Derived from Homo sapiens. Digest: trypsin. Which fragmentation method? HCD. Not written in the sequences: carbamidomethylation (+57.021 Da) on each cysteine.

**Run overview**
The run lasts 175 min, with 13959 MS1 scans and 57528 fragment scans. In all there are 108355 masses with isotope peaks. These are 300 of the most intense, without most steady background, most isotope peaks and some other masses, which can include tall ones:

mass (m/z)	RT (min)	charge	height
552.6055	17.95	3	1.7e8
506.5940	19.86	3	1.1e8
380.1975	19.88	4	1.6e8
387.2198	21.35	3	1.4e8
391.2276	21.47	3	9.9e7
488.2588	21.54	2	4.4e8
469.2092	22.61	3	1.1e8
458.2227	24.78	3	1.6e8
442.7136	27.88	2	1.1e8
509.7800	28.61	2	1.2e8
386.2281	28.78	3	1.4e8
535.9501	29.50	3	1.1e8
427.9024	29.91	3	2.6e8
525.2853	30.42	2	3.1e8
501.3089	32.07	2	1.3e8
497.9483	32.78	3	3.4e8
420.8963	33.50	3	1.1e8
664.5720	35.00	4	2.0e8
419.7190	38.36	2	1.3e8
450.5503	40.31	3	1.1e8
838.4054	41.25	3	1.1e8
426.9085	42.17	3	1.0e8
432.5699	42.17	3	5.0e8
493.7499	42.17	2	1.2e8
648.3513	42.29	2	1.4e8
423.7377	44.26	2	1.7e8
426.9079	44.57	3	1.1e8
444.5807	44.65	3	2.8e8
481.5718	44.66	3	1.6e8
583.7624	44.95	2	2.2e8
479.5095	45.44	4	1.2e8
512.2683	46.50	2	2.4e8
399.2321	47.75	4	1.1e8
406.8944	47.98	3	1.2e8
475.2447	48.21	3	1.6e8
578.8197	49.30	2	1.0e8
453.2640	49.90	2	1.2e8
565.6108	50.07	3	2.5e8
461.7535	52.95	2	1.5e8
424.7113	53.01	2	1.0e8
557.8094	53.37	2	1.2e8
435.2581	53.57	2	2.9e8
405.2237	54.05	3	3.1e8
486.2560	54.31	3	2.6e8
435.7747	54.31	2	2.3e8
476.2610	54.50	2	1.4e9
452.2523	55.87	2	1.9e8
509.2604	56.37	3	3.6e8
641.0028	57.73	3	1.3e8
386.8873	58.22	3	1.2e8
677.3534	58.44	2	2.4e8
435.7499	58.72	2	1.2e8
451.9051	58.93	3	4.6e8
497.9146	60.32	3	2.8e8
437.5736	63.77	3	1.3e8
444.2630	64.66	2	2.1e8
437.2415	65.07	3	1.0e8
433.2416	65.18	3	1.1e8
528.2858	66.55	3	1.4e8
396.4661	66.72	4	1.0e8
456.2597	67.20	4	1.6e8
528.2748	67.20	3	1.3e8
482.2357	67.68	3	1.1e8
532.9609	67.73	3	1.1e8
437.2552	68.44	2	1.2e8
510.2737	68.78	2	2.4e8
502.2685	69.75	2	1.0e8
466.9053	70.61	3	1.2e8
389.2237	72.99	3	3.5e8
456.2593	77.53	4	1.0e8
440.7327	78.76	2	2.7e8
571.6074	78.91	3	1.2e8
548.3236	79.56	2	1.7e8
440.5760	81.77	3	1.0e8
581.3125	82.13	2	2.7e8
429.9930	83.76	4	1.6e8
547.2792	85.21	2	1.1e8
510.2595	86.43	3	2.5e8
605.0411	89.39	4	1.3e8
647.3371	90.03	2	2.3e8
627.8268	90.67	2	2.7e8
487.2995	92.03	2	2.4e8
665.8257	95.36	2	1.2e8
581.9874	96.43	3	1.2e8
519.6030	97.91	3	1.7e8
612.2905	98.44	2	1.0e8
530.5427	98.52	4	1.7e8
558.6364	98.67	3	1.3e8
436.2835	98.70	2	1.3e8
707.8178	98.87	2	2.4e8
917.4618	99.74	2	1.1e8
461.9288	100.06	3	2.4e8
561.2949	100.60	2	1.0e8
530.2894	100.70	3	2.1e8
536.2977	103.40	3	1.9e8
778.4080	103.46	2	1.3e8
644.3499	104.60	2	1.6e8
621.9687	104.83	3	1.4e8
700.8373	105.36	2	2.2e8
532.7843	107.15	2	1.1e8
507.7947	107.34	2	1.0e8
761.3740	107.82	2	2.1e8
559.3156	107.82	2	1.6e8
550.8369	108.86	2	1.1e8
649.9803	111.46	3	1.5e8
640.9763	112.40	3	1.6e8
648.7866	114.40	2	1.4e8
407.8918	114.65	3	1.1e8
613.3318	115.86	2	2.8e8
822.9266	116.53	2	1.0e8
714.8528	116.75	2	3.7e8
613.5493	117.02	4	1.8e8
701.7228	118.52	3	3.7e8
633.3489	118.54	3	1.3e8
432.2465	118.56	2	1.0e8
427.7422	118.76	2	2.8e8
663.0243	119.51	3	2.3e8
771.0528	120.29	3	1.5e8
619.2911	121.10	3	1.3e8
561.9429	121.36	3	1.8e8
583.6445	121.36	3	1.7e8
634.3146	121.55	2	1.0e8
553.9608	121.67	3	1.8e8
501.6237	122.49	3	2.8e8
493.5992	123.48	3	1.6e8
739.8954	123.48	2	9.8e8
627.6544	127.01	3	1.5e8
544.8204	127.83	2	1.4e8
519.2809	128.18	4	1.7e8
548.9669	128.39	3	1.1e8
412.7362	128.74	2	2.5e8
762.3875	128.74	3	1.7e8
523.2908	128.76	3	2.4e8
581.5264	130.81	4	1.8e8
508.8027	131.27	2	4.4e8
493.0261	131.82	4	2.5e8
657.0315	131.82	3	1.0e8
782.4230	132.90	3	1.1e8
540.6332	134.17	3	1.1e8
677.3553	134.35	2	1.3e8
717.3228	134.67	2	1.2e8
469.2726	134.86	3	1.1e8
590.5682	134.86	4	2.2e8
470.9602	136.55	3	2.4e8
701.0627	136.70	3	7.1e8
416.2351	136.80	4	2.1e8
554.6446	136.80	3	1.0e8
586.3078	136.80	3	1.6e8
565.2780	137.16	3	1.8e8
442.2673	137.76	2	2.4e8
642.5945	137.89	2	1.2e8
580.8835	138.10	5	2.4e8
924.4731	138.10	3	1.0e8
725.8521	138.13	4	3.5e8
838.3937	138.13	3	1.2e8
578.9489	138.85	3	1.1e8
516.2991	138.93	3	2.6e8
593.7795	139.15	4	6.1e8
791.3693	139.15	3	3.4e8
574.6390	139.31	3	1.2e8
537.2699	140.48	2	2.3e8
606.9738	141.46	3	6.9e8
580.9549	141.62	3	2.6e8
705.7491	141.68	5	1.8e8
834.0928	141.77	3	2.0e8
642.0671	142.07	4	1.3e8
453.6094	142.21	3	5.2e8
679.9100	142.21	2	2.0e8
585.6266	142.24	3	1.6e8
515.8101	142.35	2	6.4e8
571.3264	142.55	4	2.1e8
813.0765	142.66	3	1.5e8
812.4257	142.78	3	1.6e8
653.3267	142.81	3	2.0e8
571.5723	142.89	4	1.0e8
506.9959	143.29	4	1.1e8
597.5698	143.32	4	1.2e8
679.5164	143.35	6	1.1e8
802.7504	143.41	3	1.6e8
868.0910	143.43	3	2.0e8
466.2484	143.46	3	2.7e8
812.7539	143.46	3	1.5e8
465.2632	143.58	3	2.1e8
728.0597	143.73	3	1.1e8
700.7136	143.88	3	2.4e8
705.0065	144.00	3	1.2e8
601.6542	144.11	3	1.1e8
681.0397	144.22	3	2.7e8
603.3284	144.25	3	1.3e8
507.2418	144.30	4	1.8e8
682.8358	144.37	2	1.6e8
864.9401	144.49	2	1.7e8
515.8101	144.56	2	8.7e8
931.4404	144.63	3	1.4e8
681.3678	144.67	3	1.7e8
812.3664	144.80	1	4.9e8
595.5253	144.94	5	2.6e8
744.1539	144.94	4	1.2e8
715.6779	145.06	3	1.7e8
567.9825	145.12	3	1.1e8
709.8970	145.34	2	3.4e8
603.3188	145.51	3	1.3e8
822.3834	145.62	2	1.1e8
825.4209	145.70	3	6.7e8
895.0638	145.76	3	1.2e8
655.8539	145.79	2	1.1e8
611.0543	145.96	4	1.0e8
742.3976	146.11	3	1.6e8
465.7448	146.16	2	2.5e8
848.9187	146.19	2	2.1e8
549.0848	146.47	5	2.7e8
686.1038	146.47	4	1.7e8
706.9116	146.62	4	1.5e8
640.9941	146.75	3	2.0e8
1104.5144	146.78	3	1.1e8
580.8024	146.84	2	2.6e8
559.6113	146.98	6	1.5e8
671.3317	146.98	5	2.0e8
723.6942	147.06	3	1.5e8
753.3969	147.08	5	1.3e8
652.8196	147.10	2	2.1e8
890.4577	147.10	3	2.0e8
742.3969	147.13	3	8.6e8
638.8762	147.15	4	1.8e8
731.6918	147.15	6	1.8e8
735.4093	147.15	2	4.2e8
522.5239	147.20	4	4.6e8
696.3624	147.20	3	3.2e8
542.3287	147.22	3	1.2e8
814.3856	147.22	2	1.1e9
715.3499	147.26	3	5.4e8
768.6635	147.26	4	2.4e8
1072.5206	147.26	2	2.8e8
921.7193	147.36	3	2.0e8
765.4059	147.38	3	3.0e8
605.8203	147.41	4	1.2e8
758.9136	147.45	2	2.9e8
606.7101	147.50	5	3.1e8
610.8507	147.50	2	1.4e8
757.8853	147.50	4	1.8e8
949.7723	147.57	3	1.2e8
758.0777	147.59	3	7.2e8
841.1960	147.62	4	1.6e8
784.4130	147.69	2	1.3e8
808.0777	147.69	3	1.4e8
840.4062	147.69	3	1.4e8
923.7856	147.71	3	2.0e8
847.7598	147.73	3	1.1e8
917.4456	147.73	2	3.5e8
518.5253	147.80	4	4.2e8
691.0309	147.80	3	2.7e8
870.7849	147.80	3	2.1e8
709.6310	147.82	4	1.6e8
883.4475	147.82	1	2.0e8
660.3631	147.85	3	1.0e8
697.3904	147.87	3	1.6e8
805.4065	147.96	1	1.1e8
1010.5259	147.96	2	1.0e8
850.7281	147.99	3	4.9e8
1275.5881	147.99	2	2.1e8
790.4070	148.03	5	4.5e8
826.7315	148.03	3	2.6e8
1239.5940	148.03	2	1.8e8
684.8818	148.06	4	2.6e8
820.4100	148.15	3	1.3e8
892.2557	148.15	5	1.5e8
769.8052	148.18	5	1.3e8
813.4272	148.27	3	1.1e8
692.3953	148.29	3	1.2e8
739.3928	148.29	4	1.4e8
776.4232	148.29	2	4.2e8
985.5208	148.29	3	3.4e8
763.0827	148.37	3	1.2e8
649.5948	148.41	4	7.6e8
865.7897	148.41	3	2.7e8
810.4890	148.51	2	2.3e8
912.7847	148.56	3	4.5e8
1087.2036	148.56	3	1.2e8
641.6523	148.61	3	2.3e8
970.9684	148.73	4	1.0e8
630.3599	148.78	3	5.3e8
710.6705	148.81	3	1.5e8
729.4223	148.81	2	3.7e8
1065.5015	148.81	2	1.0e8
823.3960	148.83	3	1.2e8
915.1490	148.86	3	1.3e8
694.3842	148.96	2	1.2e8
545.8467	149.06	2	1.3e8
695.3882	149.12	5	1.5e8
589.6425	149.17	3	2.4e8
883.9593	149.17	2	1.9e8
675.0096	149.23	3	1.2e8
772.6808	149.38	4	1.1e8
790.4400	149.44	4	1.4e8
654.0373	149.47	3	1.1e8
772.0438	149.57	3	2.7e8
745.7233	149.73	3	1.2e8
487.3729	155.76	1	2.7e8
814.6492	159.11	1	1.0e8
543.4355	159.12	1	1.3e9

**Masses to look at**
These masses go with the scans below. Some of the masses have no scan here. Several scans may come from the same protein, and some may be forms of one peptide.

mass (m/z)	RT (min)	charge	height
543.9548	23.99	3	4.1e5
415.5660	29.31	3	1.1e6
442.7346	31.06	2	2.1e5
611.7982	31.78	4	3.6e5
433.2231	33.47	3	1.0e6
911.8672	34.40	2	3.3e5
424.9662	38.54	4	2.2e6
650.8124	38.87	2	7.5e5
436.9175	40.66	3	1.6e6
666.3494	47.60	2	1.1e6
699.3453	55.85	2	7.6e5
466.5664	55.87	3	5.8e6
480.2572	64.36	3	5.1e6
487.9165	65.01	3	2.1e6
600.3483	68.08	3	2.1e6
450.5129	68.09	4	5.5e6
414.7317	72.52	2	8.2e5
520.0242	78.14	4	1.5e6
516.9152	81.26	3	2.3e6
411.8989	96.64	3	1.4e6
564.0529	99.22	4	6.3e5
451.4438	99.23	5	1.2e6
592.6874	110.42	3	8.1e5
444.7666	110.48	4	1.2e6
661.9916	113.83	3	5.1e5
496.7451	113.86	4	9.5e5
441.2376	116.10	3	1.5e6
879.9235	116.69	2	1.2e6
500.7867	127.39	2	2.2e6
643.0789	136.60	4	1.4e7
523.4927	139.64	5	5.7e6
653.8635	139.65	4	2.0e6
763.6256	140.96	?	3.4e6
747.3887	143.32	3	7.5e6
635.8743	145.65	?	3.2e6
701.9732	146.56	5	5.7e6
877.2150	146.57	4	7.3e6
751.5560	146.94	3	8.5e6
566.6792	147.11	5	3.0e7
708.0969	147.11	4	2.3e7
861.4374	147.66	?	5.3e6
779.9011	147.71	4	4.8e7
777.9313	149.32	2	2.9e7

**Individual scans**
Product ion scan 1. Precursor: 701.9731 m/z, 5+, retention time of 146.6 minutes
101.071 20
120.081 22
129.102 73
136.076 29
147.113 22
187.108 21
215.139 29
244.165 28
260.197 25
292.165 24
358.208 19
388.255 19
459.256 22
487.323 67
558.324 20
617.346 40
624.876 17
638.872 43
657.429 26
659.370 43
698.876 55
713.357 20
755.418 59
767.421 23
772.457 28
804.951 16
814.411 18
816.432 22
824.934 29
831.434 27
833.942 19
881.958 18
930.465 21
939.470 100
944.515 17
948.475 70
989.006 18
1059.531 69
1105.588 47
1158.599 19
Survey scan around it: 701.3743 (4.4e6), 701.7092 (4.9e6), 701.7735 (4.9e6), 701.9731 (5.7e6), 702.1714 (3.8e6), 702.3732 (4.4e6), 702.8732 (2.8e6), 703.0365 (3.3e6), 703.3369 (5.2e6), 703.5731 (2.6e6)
Fragment matches: y1+ +K 147.11, y2+ +L 260.20, y3+ +Q 388.26, y4+ +V 487.32, y4++ 244.17, y6+ +GI 657.43, y7+ +D 772.46, y10+ +GFE 1105.59, y11++ +K 617.35, y12++ +Y 698.88, y13++ +I 755.42, y14++ +V 804.95, b14++ 833.94, b17++ +GGD 948.48, y1-H2O+ 129.10, b11-H2O++ 638.87, b13-H2O++ 767.42, b14-H2O++ 824.93, b16-H2O++ 881.96, b17-H2O++ 939.47, b18-H2O++ 989.01, a2+ 215.14, internal YK 292.17, imm. Q 101.07, imm. F 120.08, imm. Y 136.08
Putative peptide: ELLDTRIRPTVQEDGGDVIYKGFEDGIVQLK picked at isotope +2, 90%

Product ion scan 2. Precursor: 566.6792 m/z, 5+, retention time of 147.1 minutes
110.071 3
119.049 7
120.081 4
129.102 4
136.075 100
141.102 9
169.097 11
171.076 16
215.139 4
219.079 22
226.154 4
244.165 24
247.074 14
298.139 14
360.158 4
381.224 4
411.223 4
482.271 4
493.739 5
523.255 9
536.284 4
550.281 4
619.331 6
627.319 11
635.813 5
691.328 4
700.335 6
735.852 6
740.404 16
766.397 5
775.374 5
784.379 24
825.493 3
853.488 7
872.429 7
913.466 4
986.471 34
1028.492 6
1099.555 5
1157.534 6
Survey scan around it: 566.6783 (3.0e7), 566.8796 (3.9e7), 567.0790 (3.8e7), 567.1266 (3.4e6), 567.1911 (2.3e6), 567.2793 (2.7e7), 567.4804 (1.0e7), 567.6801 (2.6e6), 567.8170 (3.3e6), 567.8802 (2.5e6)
Fragment matches: y2+ +PK 244.17, y3+ +H 381.22, y4+ +T 482.27, y5+ +H 619.33, y6+ +F 766.40, y7+ +F 913.47, y8+ +D 1028.49, y9+ +E 1157.53, y10++ +L 635.81, y11++ +E 700.34, y12++ +A 735.85, y13++ +P 784.38, y13+++ 523.26, b2+ +DM 247.07, b3+ +I 360.16, b8+ 872.43, b9+ +N 986.47, b9++ 493.74, b10+ +I 1099.56, b10++ 550.28, y1-H2O+ 129.10, y2-H2O+ 226.15, y11-H2O++ 691.33, y13-H2O++ 775.37, a2+ 219.08, internal PA-CO 141.10, internal PA 169.10, internal PAE 298.14, internal PAEL 411.22, imm. H 110.07, imm. F 120.08, imm. Y 136.08
Putative peptide: DMIIRGGENIYPAELEDFFHTHPK, 99%

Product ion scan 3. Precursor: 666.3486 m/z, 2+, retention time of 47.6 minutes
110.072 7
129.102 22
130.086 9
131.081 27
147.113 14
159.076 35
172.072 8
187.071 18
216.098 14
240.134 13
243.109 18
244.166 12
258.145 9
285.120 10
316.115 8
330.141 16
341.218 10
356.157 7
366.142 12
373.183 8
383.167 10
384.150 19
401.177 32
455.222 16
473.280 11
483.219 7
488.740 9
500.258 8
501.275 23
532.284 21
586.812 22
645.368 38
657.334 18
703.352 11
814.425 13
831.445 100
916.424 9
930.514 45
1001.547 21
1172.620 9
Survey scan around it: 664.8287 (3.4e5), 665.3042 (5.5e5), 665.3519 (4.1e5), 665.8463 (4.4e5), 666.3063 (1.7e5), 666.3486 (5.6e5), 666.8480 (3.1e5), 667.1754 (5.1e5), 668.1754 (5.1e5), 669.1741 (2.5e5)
Fragment matches: y1+ +K 147.11, y4+ +NRD 532.28, y5+ +L 645.37, y6+ +W 831.45, y7+ +V 930.51, y8+ +A 1001.55, y8++ 501.28, y10+ +GN 1172.62, y10++ 586.81, b2+ +SA 159.08, b3+ +G 216.10, b4+ +N 330.14, b5+ +A 401.18, y1-H2O+ 129.10, y1-NH3+ 130.09, y6-NH3+ 814.43, b5-H2O+ 383.17, b5-NH3+ 384.15, b6-NH3+ 483.22, a2+ 131.08, a5+ 373.18, precursor-NH3++ 657.33, internal GN 172.07, internal AGN 243.11
Putative peptide: SAGNAVWLNRDK picked at isotope +1, 99%

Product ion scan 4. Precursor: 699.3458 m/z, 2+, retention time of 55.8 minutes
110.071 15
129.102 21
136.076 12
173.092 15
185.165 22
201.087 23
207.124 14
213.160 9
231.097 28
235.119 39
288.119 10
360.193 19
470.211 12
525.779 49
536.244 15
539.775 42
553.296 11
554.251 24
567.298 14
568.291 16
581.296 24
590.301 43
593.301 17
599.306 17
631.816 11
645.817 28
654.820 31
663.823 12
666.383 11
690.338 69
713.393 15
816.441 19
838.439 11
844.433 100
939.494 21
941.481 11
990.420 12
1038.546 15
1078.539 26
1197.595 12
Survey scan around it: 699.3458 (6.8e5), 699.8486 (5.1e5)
Fragment matches: y5+ 554.25, y11+ 1197.60, y11++ 599.31, y12++ +E 663.82, b2+ +AE 201.09, b3+ +S 288.12, b7+ 713.39, b8+ +M 844.43, b9+ +P 941.48, b10+ +H 1078.54, b10++ 539.78, b11++ +T 590.30, b12++ +E 654.82, y5-H2O+ 536.24, b11-H2O++ 581.30, b12-H2O++ 645.82, a2+ 173.09, a8+ 816.44, precursor-H2O++ 690.34, internal PH-CO 207.12, internal TE 231.10, internal PH 235.12, imm. H 110.07
Putative peptide: AESVGRIMPHTEA, 99%

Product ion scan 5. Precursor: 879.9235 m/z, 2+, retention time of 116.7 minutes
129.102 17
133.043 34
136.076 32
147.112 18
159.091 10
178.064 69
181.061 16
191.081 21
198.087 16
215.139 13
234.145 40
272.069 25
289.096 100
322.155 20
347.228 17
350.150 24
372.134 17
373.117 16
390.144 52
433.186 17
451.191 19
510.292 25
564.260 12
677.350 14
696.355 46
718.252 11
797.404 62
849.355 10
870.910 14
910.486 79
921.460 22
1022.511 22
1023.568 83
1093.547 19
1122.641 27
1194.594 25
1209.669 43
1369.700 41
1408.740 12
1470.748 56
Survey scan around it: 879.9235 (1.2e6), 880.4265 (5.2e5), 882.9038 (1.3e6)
Fragment matches: y1+ +K 147.11, y2+ +S 234.15, y3+ +I 347.23, y4+ +Y 510.29, y6+ +GE 696.36, y7+ +T 797.40, y8+ +L 910.49, y9+ +I 1023.57, y10+ +V 1122.64, y11+ +S 1209.67, y12+ +C 1369.70, y13+ +T 1470.75, b2+ +CQ 289.10, b3+ +T 390.14, b7+ 849.36, y1-H2O+ 129.10, b2-NH3+ 272.07, b3-H2O+ 372.13, b3-NH3+ 373.12, a1+ 133.04, precursor-H2O++ 870.91, internal LT 215.14, imm. Y 136.08
Putative peptide: CQTCSVILTGEYISK, 99%

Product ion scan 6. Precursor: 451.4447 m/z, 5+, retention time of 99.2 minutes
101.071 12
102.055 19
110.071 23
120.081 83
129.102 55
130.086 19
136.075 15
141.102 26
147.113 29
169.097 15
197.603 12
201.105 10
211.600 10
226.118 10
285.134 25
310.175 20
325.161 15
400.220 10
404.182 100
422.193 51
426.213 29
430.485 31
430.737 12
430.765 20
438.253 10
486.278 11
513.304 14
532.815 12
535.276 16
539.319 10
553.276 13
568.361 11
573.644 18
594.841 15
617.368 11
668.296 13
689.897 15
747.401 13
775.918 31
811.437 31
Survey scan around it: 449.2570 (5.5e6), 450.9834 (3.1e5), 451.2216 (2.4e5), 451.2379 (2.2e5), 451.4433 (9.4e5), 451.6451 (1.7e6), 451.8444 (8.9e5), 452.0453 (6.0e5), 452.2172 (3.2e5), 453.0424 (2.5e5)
Fragment matches: y1+ +K 147.11, y2+ +Y 310.18, y5+ +PPI 617.37, y8++ +YRK 532.82, y11++ +SNI 689.90, y12++ +D 747.40, y13++ +G 775.92, y14++ +A 811.44, y15+++ +P 573.64, b2+ +HF 285.13, b3+ +H 422.19, b3++ 211.60, b4+ +I 535.28, y1-H2O+ 129.10, y1-NH3+ 130.09, b3-H2O+ 404.18, internal PA-CO 141.10, internal PA 169.10, internal PAG 226.12, imm. H 110.07, imm. F 120.08, imm. Y 136.08
Putative peptide: HFHIPAGDSNIYRKPPIYK, 99%

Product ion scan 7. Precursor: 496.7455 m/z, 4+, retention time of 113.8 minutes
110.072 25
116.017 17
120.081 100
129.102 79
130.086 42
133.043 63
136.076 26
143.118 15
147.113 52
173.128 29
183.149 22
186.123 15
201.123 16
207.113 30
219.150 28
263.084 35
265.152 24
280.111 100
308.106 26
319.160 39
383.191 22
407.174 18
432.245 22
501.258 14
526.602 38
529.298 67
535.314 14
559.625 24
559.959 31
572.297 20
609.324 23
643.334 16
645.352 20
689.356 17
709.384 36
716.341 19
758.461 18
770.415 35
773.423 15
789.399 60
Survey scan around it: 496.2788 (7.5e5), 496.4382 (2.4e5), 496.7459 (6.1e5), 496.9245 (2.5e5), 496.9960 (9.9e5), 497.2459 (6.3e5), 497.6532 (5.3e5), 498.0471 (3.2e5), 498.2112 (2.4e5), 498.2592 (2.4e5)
Fragment matches: y1+ +K 147.11, y3+ +GD 319.16, y4+ +I 432.25, y5+ +P 529.30, y5++ 265.15, y7+ +PF 773.42, y10++ +CRK 609.32, y12++ +SL 709.38, y13++ +C 789.40, y13+++ 526.60, y14+++ +V 559.63, b2+ +CF 308.11, b3+ +V 407.17, y1-H2O+ 129.10, y1-NH3+ 130.09, a1+ 133.04, a2+ 280.11, internal SL-CO 173.13, internal SL 201.12, internal PIGD 383.19, imm. F 120.08, y14+++ M+1 559.96
Putative peptide: CFVCSLCRKPFPIGDK, 99%

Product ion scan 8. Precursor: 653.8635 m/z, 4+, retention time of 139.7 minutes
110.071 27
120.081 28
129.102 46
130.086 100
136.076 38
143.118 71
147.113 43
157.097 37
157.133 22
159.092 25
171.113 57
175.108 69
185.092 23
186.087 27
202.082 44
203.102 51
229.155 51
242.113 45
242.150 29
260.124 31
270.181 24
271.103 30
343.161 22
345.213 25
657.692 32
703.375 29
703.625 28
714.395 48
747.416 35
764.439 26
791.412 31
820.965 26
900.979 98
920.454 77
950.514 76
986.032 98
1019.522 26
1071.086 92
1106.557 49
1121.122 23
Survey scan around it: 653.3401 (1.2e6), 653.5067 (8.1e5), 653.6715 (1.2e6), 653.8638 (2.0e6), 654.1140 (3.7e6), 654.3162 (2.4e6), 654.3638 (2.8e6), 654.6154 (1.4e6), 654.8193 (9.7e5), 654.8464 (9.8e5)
Fragment matches: y1+ +K 147.11, y13++ 820.97, y14++ +C 900.98, y15++ +V 950.51, y16++ +A 986.03, y16+++ 657.69, y18++ +GL 1071.09, y18+++ 714.40, y19+++ +V 747.42, b2+ +TT 203.10, b3+ +G 260.12, y1-H2O+ 129.10, y1-NH3+ 130.09, b2-H2O+ 185.09, b3-H2O+ 242.11, a2+ 175.11, internal GL-CO 143.12, internal VG 157.10, internal GL 171.11, internal GLA 242.15, internal GLV 270.18, imm. H 110.07, imm. Y 136.08
Putative peptide: TTGLVGLAVCNTPHERLRILYTK, 90%
Apparently also in the isolation window: SNSVEMDWVLK/2 at m/z 654.32, with b2+ 202.08, y6+ 791.41, y7+ 920.45, y8+ 1019.52, y9+ 1106.56

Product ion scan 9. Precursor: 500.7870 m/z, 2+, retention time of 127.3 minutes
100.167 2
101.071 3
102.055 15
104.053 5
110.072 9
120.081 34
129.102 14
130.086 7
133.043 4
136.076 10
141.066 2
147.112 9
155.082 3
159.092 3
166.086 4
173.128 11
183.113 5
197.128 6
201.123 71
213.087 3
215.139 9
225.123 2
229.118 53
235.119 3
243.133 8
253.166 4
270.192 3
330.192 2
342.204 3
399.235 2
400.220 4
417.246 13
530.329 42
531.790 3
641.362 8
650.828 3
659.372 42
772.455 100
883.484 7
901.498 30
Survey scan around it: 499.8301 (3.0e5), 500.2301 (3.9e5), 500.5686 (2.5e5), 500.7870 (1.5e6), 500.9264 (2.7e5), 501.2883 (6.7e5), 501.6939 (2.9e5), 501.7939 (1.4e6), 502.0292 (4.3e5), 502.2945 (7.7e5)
Fragment matches: y3+ +REL 417.25, y5+ +LE 659.37, y5++ 330.19, y6+ +L 772.46, y7+ +E 901.50, b2+ +VE 229.12, b3+ +L 342.20, y2-H2O+ 243.13, y3-H2O+ 399.24, y3-NH3+ 400.22, y5-H2O+ 641.36, y7-H2O+ 883.48, a2+ 201.12, imm. E 102.06
Putative peptide: VELLEREL, 95%

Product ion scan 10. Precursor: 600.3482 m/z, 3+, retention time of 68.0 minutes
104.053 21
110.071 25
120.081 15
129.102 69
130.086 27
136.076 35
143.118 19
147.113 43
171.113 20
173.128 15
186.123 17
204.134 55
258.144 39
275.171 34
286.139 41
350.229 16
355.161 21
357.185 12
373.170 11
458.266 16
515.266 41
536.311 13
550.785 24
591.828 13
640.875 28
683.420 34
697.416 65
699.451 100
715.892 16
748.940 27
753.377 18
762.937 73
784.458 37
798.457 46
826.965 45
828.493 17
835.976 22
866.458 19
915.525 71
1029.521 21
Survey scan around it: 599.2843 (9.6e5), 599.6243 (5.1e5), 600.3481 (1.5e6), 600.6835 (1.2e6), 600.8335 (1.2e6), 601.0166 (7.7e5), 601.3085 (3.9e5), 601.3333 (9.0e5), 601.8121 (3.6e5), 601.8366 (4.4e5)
Fragment matches: y1+ +K 147.11, y2+ +G 204.13, y3+ +A 275.17, y14++ 715.89, b12++ 640.88, b13++ +I 697.42, b14++ +M 762.94, b15++ +A 798.46, b16++ +G 826.97, y1-H2O+ 129.10, y1-NH3+ 130.09, y2-H2O+ 186.12, y3-NH3+ 258.14, imm. M 104.05
Putative peptide: VLRPLRTQTGGTIMAGK, 90%

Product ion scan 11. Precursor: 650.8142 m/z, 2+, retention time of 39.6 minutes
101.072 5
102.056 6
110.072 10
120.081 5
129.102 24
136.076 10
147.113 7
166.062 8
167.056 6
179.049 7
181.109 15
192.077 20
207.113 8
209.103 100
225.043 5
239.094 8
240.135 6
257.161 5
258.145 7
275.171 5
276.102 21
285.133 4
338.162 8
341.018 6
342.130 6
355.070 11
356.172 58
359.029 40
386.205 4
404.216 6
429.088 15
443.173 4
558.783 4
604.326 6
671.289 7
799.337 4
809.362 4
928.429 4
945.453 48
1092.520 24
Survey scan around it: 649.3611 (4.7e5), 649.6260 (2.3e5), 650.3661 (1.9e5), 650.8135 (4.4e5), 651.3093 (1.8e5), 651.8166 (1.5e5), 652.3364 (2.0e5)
Fragment matches: y1+ +K 147.11, y2+ +Q 275.17, y3+ +E 404.22, y5+ +TV 604.33, y8+ +PED 945.45, y9+ +F 1092.52, b2+ +AH 209.10, b3+ +F 356.17, y1-H2O+ 129.10, y2-H2O+ 257.16, y2-NH3+ 258.15, y3-H2O+ 386.21, y8-NH3+ 928.43, b3-H2O+ 338.16, a2+ 181.11, internal HF 285.13, internal PED 342.13, internal PEDTVE 671.29, imm. Q 101.07, imm. E 102.06, imm. H 110.07, imm. F 120.08
Putative peptide: AHFPEDTVEQK, 99%

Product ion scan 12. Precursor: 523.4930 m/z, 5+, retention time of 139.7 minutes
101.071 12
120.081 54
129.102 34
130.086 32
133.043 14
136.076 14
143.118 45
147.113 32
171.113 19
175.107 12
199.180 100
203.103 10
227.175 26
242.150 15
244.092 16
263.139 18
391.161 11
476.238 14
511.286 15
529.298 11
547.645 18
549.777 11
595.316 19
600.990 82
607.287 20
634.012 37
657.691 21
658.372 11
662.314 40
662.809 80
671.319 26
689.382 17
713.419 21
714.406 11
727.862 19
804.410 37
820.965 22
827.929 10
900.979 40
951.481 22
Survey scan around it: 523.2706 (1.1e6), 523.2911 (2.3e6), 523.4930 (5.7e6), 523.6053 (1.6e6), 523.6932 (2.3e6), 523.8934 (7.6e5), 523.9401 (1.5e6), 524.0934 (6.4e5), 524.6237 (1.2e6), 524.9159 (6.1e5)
Fragment matches: y1+ +K 147.11, y13++ 820.97, y13+++ 547.65, y14++ +C 900.98, y14+++ 600.99, y15+++ +V 634.01, y16+++ +A 657.69, b2+ +TT 203.10, b6+ 529.30, b8+ +LA 713.42, y1-H2O+ 129.10, y1-NH3+ 130.09, b6-H2O+ 511.29, a2+ 175.11, internal GLA 242.15, imm. C(cam) 133.04, imm. Y 136.08
Putative peptide: TTGLVGLAVCNTPHERLRILYTK picked at isotope +1, 90%

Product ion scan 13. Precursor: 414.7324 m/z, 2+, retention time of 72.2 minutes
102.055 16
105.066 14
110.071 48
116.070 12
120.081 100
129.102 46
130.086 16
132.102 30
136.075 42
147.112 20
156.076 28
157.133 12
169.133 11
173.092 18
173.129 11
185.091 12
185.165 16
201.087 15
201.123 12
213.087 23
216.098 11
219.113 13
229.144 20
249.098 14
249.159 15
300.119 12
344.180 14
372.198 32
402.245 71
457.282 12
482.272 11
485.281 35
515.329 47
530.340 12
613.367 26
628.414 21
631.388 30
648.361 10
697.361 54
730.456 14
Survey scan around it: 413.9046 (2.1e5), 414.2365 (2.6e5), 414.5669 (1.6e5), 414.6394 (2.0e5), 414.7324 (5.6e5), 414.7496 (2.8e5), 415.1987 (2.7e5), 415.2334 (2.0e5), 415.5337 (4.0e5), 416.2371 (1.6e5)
Fragment matches: y1+ +L 132.10, y3+ +PD 344.18, y5+ +RL 613.37, b2+ +SQ 216.10, b3+ +R 372.20, b4+ +L 485.28, b6+ +PD 697.36, internal RLPD 482.27
Putative peptide: SQRLPDL, 80%

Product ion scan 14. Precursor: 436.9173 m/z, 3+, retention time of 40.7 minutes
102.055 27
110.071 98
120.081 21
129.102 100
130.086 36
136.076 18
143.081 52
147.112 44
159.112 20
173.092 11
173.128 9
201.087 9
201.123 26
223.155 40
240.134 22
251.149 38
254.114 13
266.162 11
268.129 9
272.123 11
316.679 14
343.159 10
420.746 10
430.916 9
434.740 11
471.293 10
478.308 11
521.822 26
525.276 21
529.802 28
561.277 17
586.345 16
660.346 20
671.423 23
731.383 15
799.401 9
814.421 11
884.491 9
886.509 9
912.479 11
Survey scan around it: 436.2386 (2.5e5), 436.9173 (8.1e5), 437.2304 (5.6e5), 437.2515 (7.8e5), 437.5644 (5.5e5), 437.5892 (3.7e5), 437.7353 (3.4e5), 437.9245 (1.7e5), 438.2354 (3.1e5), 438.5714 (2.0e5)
Fragment matches: y1+ +K 147.11, y8+ 886.51, y10++ +TA 529.80, y11++ +L 586.35, b2+ +HL 251.15, b10++ 525.28, y1-H2O+ 129.10, y1-NH3+ 130.09, a2+ 223.16, precursor-H2O+++ 430.92, imm. H 110.07
Putative peptide: HLTAALDRGNLK, 90%

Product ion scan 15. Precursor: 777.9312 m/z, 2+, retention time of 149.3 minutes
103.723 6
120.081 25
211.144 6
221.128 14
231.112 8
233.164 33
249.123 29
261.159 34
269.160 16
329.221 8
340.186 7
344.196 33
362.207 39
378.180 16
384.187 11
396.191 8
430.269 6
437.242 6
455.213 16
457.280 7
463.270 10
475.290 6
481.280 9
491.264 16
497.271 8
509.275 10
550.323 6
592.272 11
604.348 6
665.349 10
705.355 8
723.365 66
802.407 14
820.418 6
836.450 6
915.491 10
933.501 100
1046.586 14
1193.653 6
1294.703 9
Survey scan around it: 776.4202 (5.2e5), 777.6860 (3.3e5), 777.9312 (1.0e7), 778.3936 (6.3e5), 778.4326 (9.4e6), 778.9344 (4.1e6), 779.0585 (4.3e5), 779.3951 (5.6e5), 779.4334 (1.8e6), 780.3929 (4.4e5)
Fragment matches: y2+ +HI 269.16, y3+ +D 384.19, y4+ +I 497.27, y6+ +PE 723.37, y7+ +L 836.45, y8+ +P 933.50, y9+ +L 1046.59, y10+ +F 1193.65, y11+ +T 1294.70, b2+ +LF 261.16, b3+ +T 362.21, b4+ +F 509.28, y6-H2O+ 705.36, y8-H2O+ 915.49, b3-H2O+ 344.20, b4-H2O+ 491.26, b5-H2O+ 604.35, a2+ 233.16, a4+ 481.28, internal LP 211.14, internal FT-CO 221.13, internal FT-H2O 231.11, internal FT 249.12, internal LPE 340.19, internal FTF-H2O 378.18, internal FTF 396.19, internal PLPE 437.24, internal PEID 455.21, internal PLPEI 550.32, internal PEIDH 592.27, internal PLPEID 665.35, imm. F 120.08
Putative peptide: LFTFLPLPEIDHI, 99%

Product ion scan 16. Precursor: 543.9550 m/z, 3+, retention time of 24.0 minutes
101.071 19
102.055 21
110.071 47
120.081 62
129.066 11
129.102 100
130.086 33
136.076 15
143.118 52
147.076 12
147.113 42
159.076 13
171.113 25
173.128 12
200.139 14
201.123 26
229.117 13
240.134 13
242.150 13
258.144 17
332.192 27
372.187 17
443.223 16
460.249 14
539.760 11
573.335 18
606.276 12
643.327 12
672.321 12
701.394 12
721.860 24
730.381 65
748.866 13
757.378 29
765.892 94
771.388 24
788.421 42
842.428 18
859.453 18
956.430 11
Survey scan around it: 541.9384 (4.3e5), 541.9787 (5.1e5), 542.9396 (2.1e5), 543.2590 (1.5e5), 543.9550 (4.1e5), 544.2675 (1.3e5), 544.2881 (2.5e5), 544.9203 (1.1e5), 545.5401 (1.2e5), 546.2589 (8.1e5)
Fragment matches: y1+ +K 147.11, y3+ +GQ 332.19, y4+ +Q 460.25, y5+ +L 573.34, y6+ +Q 701.39, y7+ +S 788.42, y8+ +A 859.45, y13++ 730.38, y14++ +A 765.89, b2+ +VA 171.11, b6+ 643.33, b7+ +Q 771.39, b8+ +A 842.43, y1-H2O+ 129.10, y1-NH3+ 130.09, y2-NH3+ 258.14, y4-NH3+ 443.22, y13-NH3++ 721.86, y14-NH3++ 757.38, a2+ 143.12, a3+ 200.14, internal AG 129.07, internal AS 159.08, internal QL 242.15, imm. Q 101.07
Putative peptide: VAGRVCQASQLQGQK, 99%

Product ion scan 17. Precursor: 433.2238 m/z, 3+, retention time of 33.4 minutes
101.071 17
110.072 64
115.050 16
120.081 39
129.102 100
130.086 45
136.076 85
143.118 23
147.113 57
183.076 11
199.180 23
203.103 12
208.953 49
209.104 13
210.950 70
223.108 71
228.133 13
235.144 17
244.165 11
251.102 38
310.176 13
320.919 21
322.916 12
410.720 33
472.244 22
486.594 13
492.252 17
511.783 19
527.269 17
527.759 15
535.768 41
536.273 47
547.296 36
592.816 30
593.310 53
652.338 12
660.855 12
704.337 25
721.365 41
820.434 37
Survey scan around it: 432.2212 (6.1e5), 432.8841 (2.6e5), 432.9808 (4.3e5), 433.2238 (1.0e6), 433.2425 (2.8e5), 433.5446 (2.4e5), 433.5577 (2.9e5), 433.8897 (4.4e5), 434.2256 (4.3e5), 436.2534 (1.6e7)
Fragment matches: y1+ +K 147.11, y5+ 593.31, y6+ +Q 721.37, y7+ +V 820.43, y7++ 410.72, y8++ +Y 492.25, y9++ +S 535.77, b2+ +GG 115.05, b3+ +L 228.13, y1-H2O+ 129.10, y1-NH3+ 130.09, y6-NH3+ 704.34, imm. Q 101.07, imm. Y 136.08, y9++ M+1 536.27
Putative peptide: GGLSYVQGCTKK, 99%

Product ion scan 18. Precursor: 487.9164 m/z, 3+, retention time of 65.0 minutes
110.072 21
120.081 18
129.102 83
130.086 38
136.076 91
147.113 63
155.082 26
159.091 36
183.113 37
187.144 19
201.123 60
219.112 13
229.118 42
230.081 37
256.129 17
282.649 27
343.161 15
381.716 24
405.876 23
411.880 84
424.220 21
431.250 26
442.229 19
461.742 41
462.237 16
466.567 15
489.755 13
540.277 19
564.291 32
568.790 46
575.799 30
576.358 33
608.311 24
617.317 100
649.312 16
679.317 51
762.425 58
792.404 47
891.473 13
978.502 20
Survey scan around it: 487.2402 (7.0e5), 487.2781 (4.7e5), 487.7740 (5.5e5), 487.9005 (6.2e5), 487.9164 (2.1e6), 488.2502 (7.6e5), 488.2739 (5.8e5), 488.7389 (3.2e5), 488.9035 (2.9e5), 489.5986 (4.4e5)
Fragment matches: y1+ +K 147.11, y4+ +TCR 564.29, y4++ 282.65, y5+ +D 679.32, y6+ +L 792.40, y7+ +V 891.47, y8+ +S 978.50, y8++ 489.76, y9++ +T 540.28, y10++ +G 568.79, y11++ +P 617.32, y11+++ 411.88, b2+ +LD 229.12, y1-H2O+ 129.10, y1-NH3+ 130.09, y11-H2O++ 608.31, b12-H2O++ 649.31, a2+ 201.12, internal PG 155.08, internal PGT 256.13, internal PGTS 343.16, internal PGTSV 442.23
Putative peptide: LDPGTSVLDTCRK, 99%

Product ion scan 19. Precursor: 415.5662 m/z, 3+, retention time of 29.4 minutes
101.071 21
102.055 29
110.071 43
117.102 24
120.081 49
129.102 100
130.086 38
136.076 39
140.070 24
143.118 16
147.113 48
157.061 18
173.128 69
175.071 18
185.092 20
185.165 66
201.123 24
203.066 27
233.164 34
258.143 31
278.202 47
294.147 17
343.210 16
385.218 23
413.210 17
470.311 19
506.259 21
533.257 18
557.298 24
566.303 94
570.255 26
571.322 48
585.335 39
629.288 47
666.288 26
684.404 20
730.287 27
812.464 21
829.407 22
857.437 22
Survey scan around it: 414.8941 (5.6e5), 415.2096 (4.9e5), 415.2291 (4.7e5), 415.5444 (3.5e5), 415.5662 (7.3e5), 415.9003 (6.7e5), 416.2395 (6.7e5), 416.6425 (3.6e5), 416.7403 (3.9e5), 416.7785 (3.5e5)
Fragment matches: y1+ +K 147.11, y4+ +EEQ 533.26, y9++ 566.30, b4+ 470.31, y1-H2O+ 129.10, y1-NH3+ 130.09, y2-NH3+ 258.14, y7-NH3+ 857.44, y9-H2O++ 557.30, imm. Q 101.07, imm. E 102.06
Putative peptide: LTRVLEEEQK, 90%

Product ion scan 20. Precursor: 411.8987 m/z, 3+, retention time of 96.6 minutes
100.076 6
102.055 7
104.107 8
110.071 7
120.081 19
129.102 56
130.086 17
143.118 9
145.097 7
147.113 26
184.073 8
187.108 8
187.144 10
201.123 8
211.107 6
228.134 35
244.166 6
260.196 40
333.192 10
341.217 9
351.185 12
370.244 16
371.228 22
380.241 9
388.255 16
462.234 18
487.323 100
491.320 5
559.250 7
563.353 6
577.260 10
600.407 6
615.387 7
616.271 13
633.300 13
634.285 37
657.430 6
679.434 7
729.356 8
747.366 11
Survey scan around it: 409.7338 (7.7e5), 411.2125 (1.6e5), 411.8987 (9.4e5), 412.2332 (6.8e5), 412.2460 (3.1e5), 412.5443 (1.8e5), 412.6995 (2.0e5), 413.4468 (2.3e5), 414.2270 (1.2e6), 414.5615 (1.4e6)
Fragment matches: y1+ +K 147.11, y2+ +L 260.20, y3+ +Q 388.26, y4+ +V 487.32, y4++ 244.17, y5+ +I 600.41, y6+ +G 657.43, b3+ +KGF 333.19, b4+ +E 462.23, b5+ +D 577.26, b6+ +G 634.29, b7+ +I 747.37, y1-H2O+ 129.10, y1-NH3+ 130.09, y3-H2O+ 370.24, y3-NH3+ 371.23, b5-H2O+ 559.25, b6-H2O+ 616.27, b7-H2O+ 729.36, internal VQ 228.13, internal IVQ 341.22, imm. E 102.06, imm. F 120.08
Putative peptide: KGFEDGIVQLK, 99%

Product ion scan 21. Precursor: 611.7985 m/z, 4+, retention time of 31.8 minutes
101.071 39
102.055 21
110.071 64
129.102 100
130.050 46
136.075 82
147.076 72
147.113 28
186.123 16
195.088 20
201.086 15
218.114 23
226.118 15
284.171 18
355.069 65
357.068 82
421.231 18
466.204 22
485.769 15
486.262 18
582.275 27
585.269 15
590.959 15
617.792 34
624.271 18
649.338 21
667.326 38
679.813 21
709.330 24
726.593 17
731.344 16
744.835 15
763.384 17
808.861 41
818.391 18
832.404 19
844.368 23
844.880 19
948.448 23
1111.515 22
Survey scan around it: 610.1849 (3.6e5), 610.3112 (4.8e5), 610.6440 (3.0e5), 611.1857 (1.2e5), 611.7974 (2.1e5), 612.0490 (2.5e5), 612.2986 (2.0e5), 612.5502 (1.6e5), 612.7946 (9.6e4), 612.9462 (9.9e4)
Fragment matches: y1+ +K 147.11, y2+ +H 284.17, y3+ +H 421.23, y5+ +DI 649.34, y6+ +N 763.38, y8+ +GQ 948.45, y9+ +Y 1111.52, y14++ 818.39, b2+ +HG 195.09, b5+ +GVD 466.20, b7+ +AS 624.27, b12++ 582.28, b13++ +A 617.79, b14++ +V 667.33, y1-H2O+ 129.10, b17-H2O++ 832.40, imm. Q 101.07, imm. E 102.06, imm. H 110.07, imm. Y 136.08
Putative peptide: HGGVDASGKPQEAVYGQNDIHHK, 99%

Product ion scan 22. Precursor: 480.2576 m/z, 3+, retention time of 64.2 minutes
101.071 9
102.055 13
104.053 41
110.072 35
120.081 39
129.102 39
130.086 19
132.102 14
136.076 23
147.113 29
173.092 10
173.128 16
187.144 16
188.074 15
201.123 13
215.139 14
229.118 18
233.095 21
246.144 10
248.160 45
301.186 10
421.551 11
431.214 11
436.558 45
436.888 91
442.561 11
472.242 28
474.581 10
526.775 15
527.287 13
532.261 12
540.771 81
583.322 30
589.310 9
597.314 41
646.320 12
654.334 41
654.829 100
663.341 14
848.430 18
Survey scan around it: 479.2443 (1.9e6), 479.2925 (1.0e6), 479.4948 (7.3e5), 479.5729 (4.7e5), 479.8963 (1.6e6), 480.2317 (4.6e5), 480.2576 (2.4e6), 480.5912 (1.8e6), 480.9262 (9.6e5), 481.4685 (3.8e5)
Fragment matches: y1+ +L 132.10, y2+ +N 246.14, y10++ 663.34, y10+++ 442.56, b4+ 527.29, b7++ +MER 472.24, b8++ +H 540.77, b9++ +L 597.31, b10++ +N 654.33, y2-NH3+ 229.12, y10-NH3++ 654.83, b8-NH3++ 532.26, precursor-NH3+++ 474.58, imm. Q 101.07, imm. E 102.06, imm. M 104.05, imm. H 110.07
Putative peptide: LREQMERHLNL, 99%

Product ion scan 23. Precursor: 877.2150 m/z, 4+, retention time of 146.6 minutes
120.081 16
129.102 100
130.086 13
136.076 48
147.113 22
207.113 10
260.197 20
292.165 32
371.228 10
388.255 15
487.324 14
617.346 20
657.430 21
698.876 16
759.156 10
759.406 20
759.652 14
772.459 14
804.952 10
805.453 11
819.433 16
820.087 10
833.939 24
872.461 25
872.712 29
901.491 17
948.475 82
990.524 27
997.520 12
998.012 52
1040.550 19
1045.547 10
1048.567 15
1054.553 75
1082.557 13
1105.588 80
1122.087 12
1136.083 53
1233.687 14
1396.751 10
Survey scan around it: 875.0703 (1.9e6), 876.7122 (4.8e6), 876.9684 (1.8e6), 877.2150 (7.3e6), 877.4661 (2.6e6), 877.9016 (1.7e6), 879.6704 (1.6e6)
Fragment matches: y1+ +K 147.11, y2+ +L 260.20, y3+ +Q 388.26, y4+ +V 487.32, y6+ +GI 657.43, y7+ +D 772.46, y8+ +E 901.49, y9+ +F 1048.57, y10+ +G 1105.59, y11+ +K 1233.69, y11++ 617.35, y12+ +Y 1396.75, y12++ 698.88, y14++ +VI 804.95, b14++ 833.94, b17++ +GGD 948.48, b18++ +V 998.01, b19++ +I 1054.55, b20++ +Y 1136.08, b22+++ +KG 819.43, y1-H2O+ 129.10, y1-NH3+ 130.09, y3-NH3+ 371.23, b19-H2O++ 1045.55, precursor-NH3++++ 872.46, internal YK 292.17, imm. F 120.08, imm. Y 136.08, y14++ M+1 805.45, precursor-NH3++++ M+1 872.71
Putative peptide: ELLDTRIRPTVQEDGGDVIYKGFEDGIVQLK picked at isotope +2, 90%

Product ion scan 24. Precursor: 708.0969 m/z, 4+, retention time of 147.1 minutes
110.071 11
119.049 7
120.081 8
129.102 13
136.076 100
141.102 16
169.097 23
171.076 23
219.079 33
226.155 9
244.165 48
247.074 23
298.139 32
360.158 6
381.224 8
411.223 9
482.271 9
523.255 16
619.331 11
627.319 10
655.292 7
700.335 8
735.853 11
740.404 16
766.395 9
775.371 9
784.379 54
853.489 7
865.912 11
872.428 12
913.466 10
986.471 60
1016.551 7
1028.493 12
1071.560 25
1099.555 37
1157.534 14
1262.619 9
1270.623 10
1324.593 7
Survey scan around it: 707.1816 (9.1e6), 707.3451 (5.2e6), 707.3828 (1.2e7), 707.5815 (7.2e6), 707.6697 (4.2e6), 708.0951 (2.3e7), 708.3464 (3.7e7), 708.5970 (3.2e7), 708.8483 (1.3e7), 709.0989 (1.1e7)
The same neutral mass as scan 2, in a different charge state and at about the same time. Shared peaks include that scan's y6+, y7+, y8+, y9+, y11++, y12++, y13++ and y13+++.
Fragment matches: y2+ +PK 244.17, y3+ +H 381.22, y4+ +T 482.27, y5+ +H 619.33, y6+ +F 766.40, y7+ +F 913.47, y8+ +D 1028.49, y9+ +E 1157.53, y10+ +L 1270.62, y11++ +E 700.34, y12++ +A 735.85, y13++ +P 784.38, y13+++ 523.26, y14++ +Y 865.91, b2+ +DM 247.07, b3+ +I 360.16, b8+ 872.43, b9+ +N 986.47, b10+ +I 1099.56, b11+ +Y 1262.62, y1-H2O+ 129.10, y2-H2O+ 226.16, y13-H2O++ 775.37, a2+ 219.08, a10+ 1071.56, internal PA-CO 141.10, internal PA 169.10, internal PAE 298.14, internal PAEL 411.22, internal PAELED 655.29, imm. H 110.07, imm. F 120.08, imm. Y 136.08
Putative peptide: DMIIRGGENIYPAELEDFFHTHPK, 99%

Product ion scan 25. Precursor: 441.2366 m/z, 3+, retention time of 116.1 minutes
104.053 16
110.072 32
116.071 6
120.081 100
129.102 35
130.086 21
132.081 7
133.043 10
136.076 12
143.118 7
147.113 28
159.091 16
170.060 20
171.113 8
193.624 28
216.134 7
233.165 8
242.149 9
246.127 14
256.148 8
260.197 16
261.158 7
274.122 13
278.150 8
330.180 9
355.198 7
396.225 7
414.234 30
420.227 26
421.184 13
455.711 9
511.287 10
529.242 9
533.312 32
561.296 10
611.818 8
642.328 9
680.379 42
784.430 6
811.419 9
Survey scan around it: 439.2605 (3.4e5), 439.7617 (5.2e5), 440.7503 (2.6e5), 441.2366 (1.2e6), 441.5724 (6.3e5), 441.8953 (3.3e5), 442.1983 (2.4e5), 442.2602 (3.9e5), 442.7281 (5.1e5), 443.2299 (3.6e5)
Fragment matches: y1+ +K 147.11, y2+ +I 260.20, y3+ +C 420.23, y4+ +L 533.31, y5+ +F 680.38, y6+ +M 811.42, b2+ +SK 216.13, b4+ +TP 414.23, b5+ +P 511.29, b5++ 256.15, b6+ +M 642.33, y1-H2O+ 129.10, y1-NH3+ 130.09, b4-H2O+ 396.23, internal FL-CO 233.17, internal LC-CO 246.13, internal FL 261.16, internal LC 274.12, imm. M 104.05, imm. F 120.08, imm. C(cam) 133.04
Putative peptide: SKTPPMFLCIK, 99%

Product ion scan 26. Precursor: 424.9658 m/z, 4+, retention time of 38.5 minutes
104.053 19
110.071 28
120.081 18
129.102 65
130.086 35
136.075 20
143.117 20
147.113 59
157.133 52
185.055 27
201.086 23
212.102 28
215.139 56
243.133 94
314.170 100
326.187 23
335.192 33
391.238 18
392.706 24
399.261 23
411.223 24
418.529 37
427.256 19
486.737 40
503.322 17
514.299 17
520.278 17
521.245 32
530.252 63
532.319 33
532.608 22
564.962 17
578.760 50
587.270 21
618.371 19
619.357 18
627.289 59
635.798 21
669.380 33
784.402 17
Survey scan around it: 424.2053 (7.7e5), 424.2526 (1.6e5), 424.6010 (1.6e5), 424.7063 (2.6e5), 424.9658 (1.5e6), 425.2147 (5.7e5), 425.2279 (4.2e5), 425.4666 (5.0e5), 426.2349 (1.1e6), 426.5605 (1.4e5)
Fragment matches: y1+ +K 147.11, y4+ +TQR 532.32, y5+ +H 669.38, y5++ 335.19, y6+ +D 784.40, y6++ 392.71, y8++ +GM 486.74, y9++ +S 530.25, y10++ +N 587.27, y11++ +P 635.80, b2+ +LE 243.13, b3+ +A 314.17, b4+ +I 427.26, y1-H2O+ 129.10, y1-NH3+ 130.09, y5-H2O++ 326.19, y9-H2O++ 521.25, y10-NH3++ 578.76, y11-NH3++ 627.29, a2+ 215.14, a4+ 399.26, internal EA 201.09, internal PN 212.10, internal EAIP 411.22, imm. M 104.05, imm. H 110.07
Putative peptide: LEAIPNSGMDHTQRK, 99%

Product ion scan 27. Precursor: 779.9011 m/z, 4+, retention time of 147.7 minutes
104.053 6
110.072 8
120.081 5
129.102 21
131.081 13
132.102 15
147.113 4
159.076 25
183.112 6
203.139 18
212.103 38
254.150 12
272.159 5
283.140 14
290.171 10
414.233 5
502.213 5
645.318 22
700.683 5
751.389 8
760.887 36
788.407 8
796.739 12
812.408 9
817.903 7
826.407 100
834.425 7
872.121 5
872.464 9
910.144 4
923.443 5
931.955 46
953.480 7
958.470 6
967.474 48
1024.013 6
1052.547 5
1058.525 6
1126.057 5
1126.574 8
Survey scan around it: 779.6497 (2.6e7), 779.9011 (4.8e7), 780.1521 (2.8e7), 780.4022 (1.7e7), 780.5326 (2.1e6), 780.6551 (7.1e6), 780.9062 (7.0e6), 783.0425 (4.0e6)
Fragment matches: y1+ +K 147.11, y17++ 1052.55, y18++ +F 1126.06, y19+++ +H 796.74, y20+++ +L 834.43, y21+++ +I 872.12, b5+ 502.21, y1-H2O+ 129.10, imm. H 110.07, imm. F 120.08, y21+++ M+1 872.46
Putative peptide: DGSELILHFVTQCNTRLTRVLEEEQK picked at isotope +1, 60%

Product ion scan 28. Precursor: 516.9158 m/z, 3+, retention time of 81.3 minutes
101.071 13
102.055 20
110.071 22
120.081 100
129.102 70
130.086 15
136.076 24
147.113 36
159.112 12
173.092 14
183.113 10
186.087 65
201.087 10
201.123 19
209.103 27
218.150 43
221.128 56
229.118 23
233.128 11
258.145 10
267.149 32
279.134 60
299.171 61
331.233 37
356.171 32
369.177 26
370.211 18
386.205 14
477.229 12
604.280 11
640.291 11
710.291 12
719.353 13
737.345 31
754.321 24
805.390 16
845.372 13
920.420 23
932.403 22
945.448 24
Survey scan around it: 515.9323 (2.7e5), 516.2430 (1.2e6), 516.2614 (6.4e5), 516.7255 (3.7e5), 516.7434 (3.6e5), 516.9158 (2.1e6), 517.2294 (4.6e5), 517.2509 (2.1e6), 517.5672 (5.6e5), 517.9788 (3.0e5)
Compared with scan 11, the neutral mass is about 248.11 Da heavier. Shared peaks include scan 11's y1+ and y8+. Shifted by that mass: that scan's b3+ to 604.28 (b5+ here).
Fragment matches: y1+ +K 147.11, y6+ 719.35, y8+ +PE 945.45, b4++ 229.12, b5+ +F 604.28, y1-H2O+ 129.10, y1-NH3+ 130.09, y2-NH3+ 258.15, y3-H2O+ 386.21, a2+ 221.13, internal FAH 356.17, imm. Q 101.07, imm. E 102.06, imm. H 110.07, imm. F 120.08
Putative peptide: TFAHFPEDTVEQK, 85%

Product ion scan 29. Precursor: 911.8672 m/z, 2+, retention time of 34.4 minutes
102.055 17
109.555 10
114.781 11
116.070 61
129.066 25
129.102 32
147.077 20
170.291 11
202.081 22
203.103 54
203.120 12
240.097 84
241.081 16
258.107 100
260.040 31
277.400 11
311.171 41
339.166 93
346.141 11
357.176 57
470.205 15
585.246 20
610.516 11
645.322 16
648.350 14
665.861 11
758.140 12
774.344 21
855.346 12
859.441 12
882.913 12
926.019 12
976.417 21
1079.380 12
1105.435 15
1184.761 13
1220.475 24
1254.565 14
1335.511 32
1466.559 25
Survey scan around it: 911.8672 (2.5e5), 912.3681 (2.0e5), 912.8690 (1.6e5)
Fragment matches: y1+ +P 116.07, y2+ +S 203.10, y6+ 645.32, y9+ +SDE 976.42, y11+ +DE 1220.48, y12+ +D 1335.51, y13+ +M 1466.56, b2+ +EQ 258.11, b3+ +V 357.18, b2-H2O+ 240.10, b2-NH3+ 241.08, b3-H2O+ 339.17, b4-H2O+ 470.21, a1+ 102.06, internal NS 202.08, internal VMD 346.14
Putative peptide: EQVMDDESDEKEANSP, 99%

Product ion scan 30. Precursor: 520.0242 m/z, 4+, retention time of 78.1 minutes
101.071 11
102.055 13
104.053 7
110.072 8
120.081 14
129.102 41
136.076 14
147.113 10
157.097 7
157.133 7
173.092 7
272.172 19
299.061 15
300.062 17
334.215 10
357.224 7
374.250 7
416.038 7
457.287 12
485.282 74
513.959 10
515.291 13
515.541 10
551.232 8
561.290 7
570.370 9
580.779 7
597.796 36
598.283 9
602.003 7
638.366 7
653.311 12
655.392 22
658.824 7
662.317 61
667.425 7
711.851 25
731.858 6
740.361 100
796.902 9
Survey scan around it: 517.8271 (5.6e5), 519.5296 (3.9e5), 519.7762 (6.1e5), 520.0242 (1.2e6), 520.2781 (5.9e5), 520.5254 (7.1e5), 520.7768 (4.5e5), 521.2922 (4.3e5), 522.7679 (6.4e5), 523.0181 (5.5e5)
Fragment matches: none made
Putative peptide: no reliable match

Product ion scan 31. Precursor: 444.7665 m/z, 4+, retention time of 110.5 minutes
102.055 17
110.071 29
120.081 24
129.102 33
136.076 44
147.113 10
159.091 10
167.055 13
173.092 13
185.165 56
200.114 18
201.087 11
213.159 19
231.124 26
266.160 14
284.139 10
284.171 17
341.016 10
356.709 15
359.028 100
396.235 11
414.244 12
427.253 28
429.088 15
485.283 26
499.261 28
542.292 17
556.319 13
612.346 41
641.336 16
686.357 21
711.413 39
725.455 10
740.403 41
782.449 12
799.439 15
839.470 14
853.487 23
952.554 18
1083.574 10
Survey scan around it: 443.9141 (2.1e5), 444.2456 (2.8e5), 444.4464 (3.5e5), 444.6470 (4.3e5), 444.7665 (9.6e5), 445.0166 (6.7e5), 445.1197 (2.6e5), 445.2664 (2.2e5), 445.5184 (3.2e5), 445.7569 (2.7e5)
Fragment matches: y1+ +K 147.11, y2+ +H 284.17, y4+ +SQ 499.26, y5+ +L 612.35, y6+ +V 711.41, y14++ 782.45, b2+ +IV 213.16, b8+ 853.49, b9+ +V 952.55, y1-H2O+ 129.10, y2-H2O+ 266.16, a2+ 185.17, imm. E 102.06, imm. H 110.07
Putative peptide: IVAEIRGNVLVLSQHK, 99%

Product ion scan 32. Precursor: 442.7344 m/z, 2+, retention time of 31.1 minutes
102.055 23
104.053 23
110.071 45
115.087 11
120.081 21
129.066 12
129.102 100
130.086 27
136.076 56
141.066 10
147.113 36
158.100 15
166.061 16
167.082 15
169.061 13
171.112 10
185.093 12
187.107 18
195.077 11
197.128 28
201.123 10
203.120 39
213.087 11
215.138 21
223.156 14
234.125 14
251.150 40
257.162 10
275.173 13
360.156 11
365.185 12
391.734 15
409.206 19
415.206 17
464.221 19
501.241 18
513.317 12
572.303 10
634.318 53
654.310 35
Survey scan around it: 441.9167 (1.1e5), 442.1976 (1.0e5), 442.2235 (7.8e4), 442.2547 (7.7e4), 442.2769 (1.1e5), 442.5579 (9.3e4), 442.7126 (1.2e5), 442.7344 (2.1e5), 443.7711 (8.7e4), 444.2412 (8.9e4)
Fragment matches: y1+ +K 147.11, y3+ +AG 275.17, y6+ +PFD 634.32, b2+ +LH 251.15, y1-H2O+ 129.10, y1-NH3+ 130.09, y2-NH3+ 187.11, y3-H2O+ 257.16, a2+ 223.16, internal PFD 360.16, imm. H 110.07, imm. F 120.08
Putative peptide: LHPFDAGK, 80%

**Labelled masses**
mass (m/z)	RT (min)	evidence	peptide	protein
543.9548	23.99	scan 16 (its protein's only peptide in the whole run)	VAGRVCQASQLQGQK	AKAP1 (rests on one peptide)
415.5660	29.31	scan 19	LTRVLEEEQK	COQ9
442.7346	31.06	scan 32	LHPFDAGK (uncertain)	HDAC11, if the peptide is right
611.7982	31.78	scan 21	HGGVDASGKPQEAVYGQNDIHHK	G3BP2
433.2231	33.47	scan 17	GGLSYVQGCTKK	ACSF2
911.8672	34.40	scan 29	EQVMDDESDEKEANSP	NFU1
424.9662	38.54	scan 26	LEAIPNSGMDHTQRK	SLC44A1
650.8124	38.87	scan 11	AHFPEDTVEQK	ACSF2
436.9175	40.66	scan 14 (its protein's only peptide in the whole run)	HLTAALDRGNLK	TTC7B (rests on one peptide)
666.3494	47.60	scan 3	SAGNAVWLNRDK picked at isotope +1	YARS2
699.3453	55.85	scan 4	AESVGRIMPHTEA	ACSF2
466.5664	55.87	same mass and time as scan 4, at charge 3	AESVGRIMPHTEA	ACSF2
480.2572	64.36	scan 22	LREQMERHLNL	ACSF2
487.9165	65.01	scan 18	LDPGTSVLDTCRK	YARS2
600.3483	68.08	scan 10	VLRPLRTQTGGTIMAGK	HDAC11
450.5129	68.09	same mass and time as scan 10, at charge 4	VLRPLRTQTGGTIMAGK	HDAC11
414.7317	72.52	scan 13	SQRLPDL (uncertain)	ACSF2, if the peptide is right
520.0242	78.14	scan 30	not assigned	-
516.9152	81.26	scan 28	TFAHFPEDTVEQK	ACSF2
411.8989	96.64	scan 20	KGFEDGIVQLK	NFU1
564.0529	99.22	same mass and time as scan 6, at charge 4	HFHIPAGDSNIYRKPPIYK	ABLIM3
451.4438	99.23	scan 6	HFHIPAGDSNIYRKPPIYK	ABLIM3
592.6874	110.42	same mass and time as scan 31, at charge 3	IVAEIRGNVLVLSQHK	PUM1
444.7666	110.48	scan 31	IVAEIRGNVLVLSQHK	PUM1
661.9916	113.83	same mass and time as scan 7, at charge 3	CFVCSLCRKPFPIGDK	ABLIM3
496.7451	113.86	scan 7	CFVCSLCRKPFPIGDK	ABLIM3
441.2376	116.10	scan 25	SKTPPMFLCIK	NCOA7
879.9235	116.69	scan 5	CQTCSVILTGEYISK	ABLIM3
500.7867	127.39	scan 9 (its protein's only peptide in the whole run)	VELLEREL	TPR (rests on one peptide)
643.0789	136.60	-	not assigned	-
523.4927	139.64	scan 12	TTGLVGLAVCNTPHERLRILYTK picked at isotope +1	NDUFA5
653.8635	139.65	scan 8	TTGLVGLAVCNTPHERLRILYTK	NDUFA5
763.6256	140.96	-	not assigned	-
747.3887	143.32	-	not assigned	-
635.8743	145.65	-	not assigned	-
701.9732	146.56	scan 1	ELLDTRIRPTVQEDGGDVIYKGFEDGIVQLK picked at isotope +2	NFU1
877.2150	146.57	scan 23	ELLDTRIRPTVQEDGGDVIYKGFEDGIVQLK picked at isotope +2	NFU1
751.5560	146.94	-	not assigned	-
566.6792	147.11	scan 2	DMIIRGGENIYPAELEDFFHTHPK	ACSF2
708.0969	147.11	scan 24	DMIIRGGENIYPAELEDFFHTHPK	ACSF2
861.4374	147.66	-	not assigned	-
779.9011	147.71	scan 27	DGSELILHFVTQCNTRLTRVLEEEQK picked at isotope +1 (uncertain)	COQ9, if the peptide is right
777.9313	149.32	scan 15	LFTFLPLPEIDHI	YARS2

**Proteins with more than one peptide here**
- Scans 1, 20, 23 and 29: 3 peptides of NFU1 iron-sulfur cluster scaffold homolog, mitochondrial (NFU1, Q9UMS0). These scans cover residues 175-205 and 239-254 of its 254 residues.
- Scans 2, 4, 11, 17, 22, 24 and 28: 6 peptides of Medium-chain acyl-CoA ligase ACSF2, mitochondrial (ACSF2, Q96CM8). These scans cover residues 56-67, 417-442, 511-534 and 605-615 of its 615 residues. Scan 13 may belong here too.
- Scans 3, 15 and 18: 3 peptides of Tyrosine--tRNA ligase, mitochondrial (YARS2, Q9Y2Z4). These scans cover residues 285-296, 320-332 and 403-415 of its 477 residues.
- Scans 5, 6 and 7: 3 peptides of Actin-binding LIM protein 3 (ABLIM3, O94929). These scans cover residues 105-120, 178-192 and 430-448 of its 683 residues.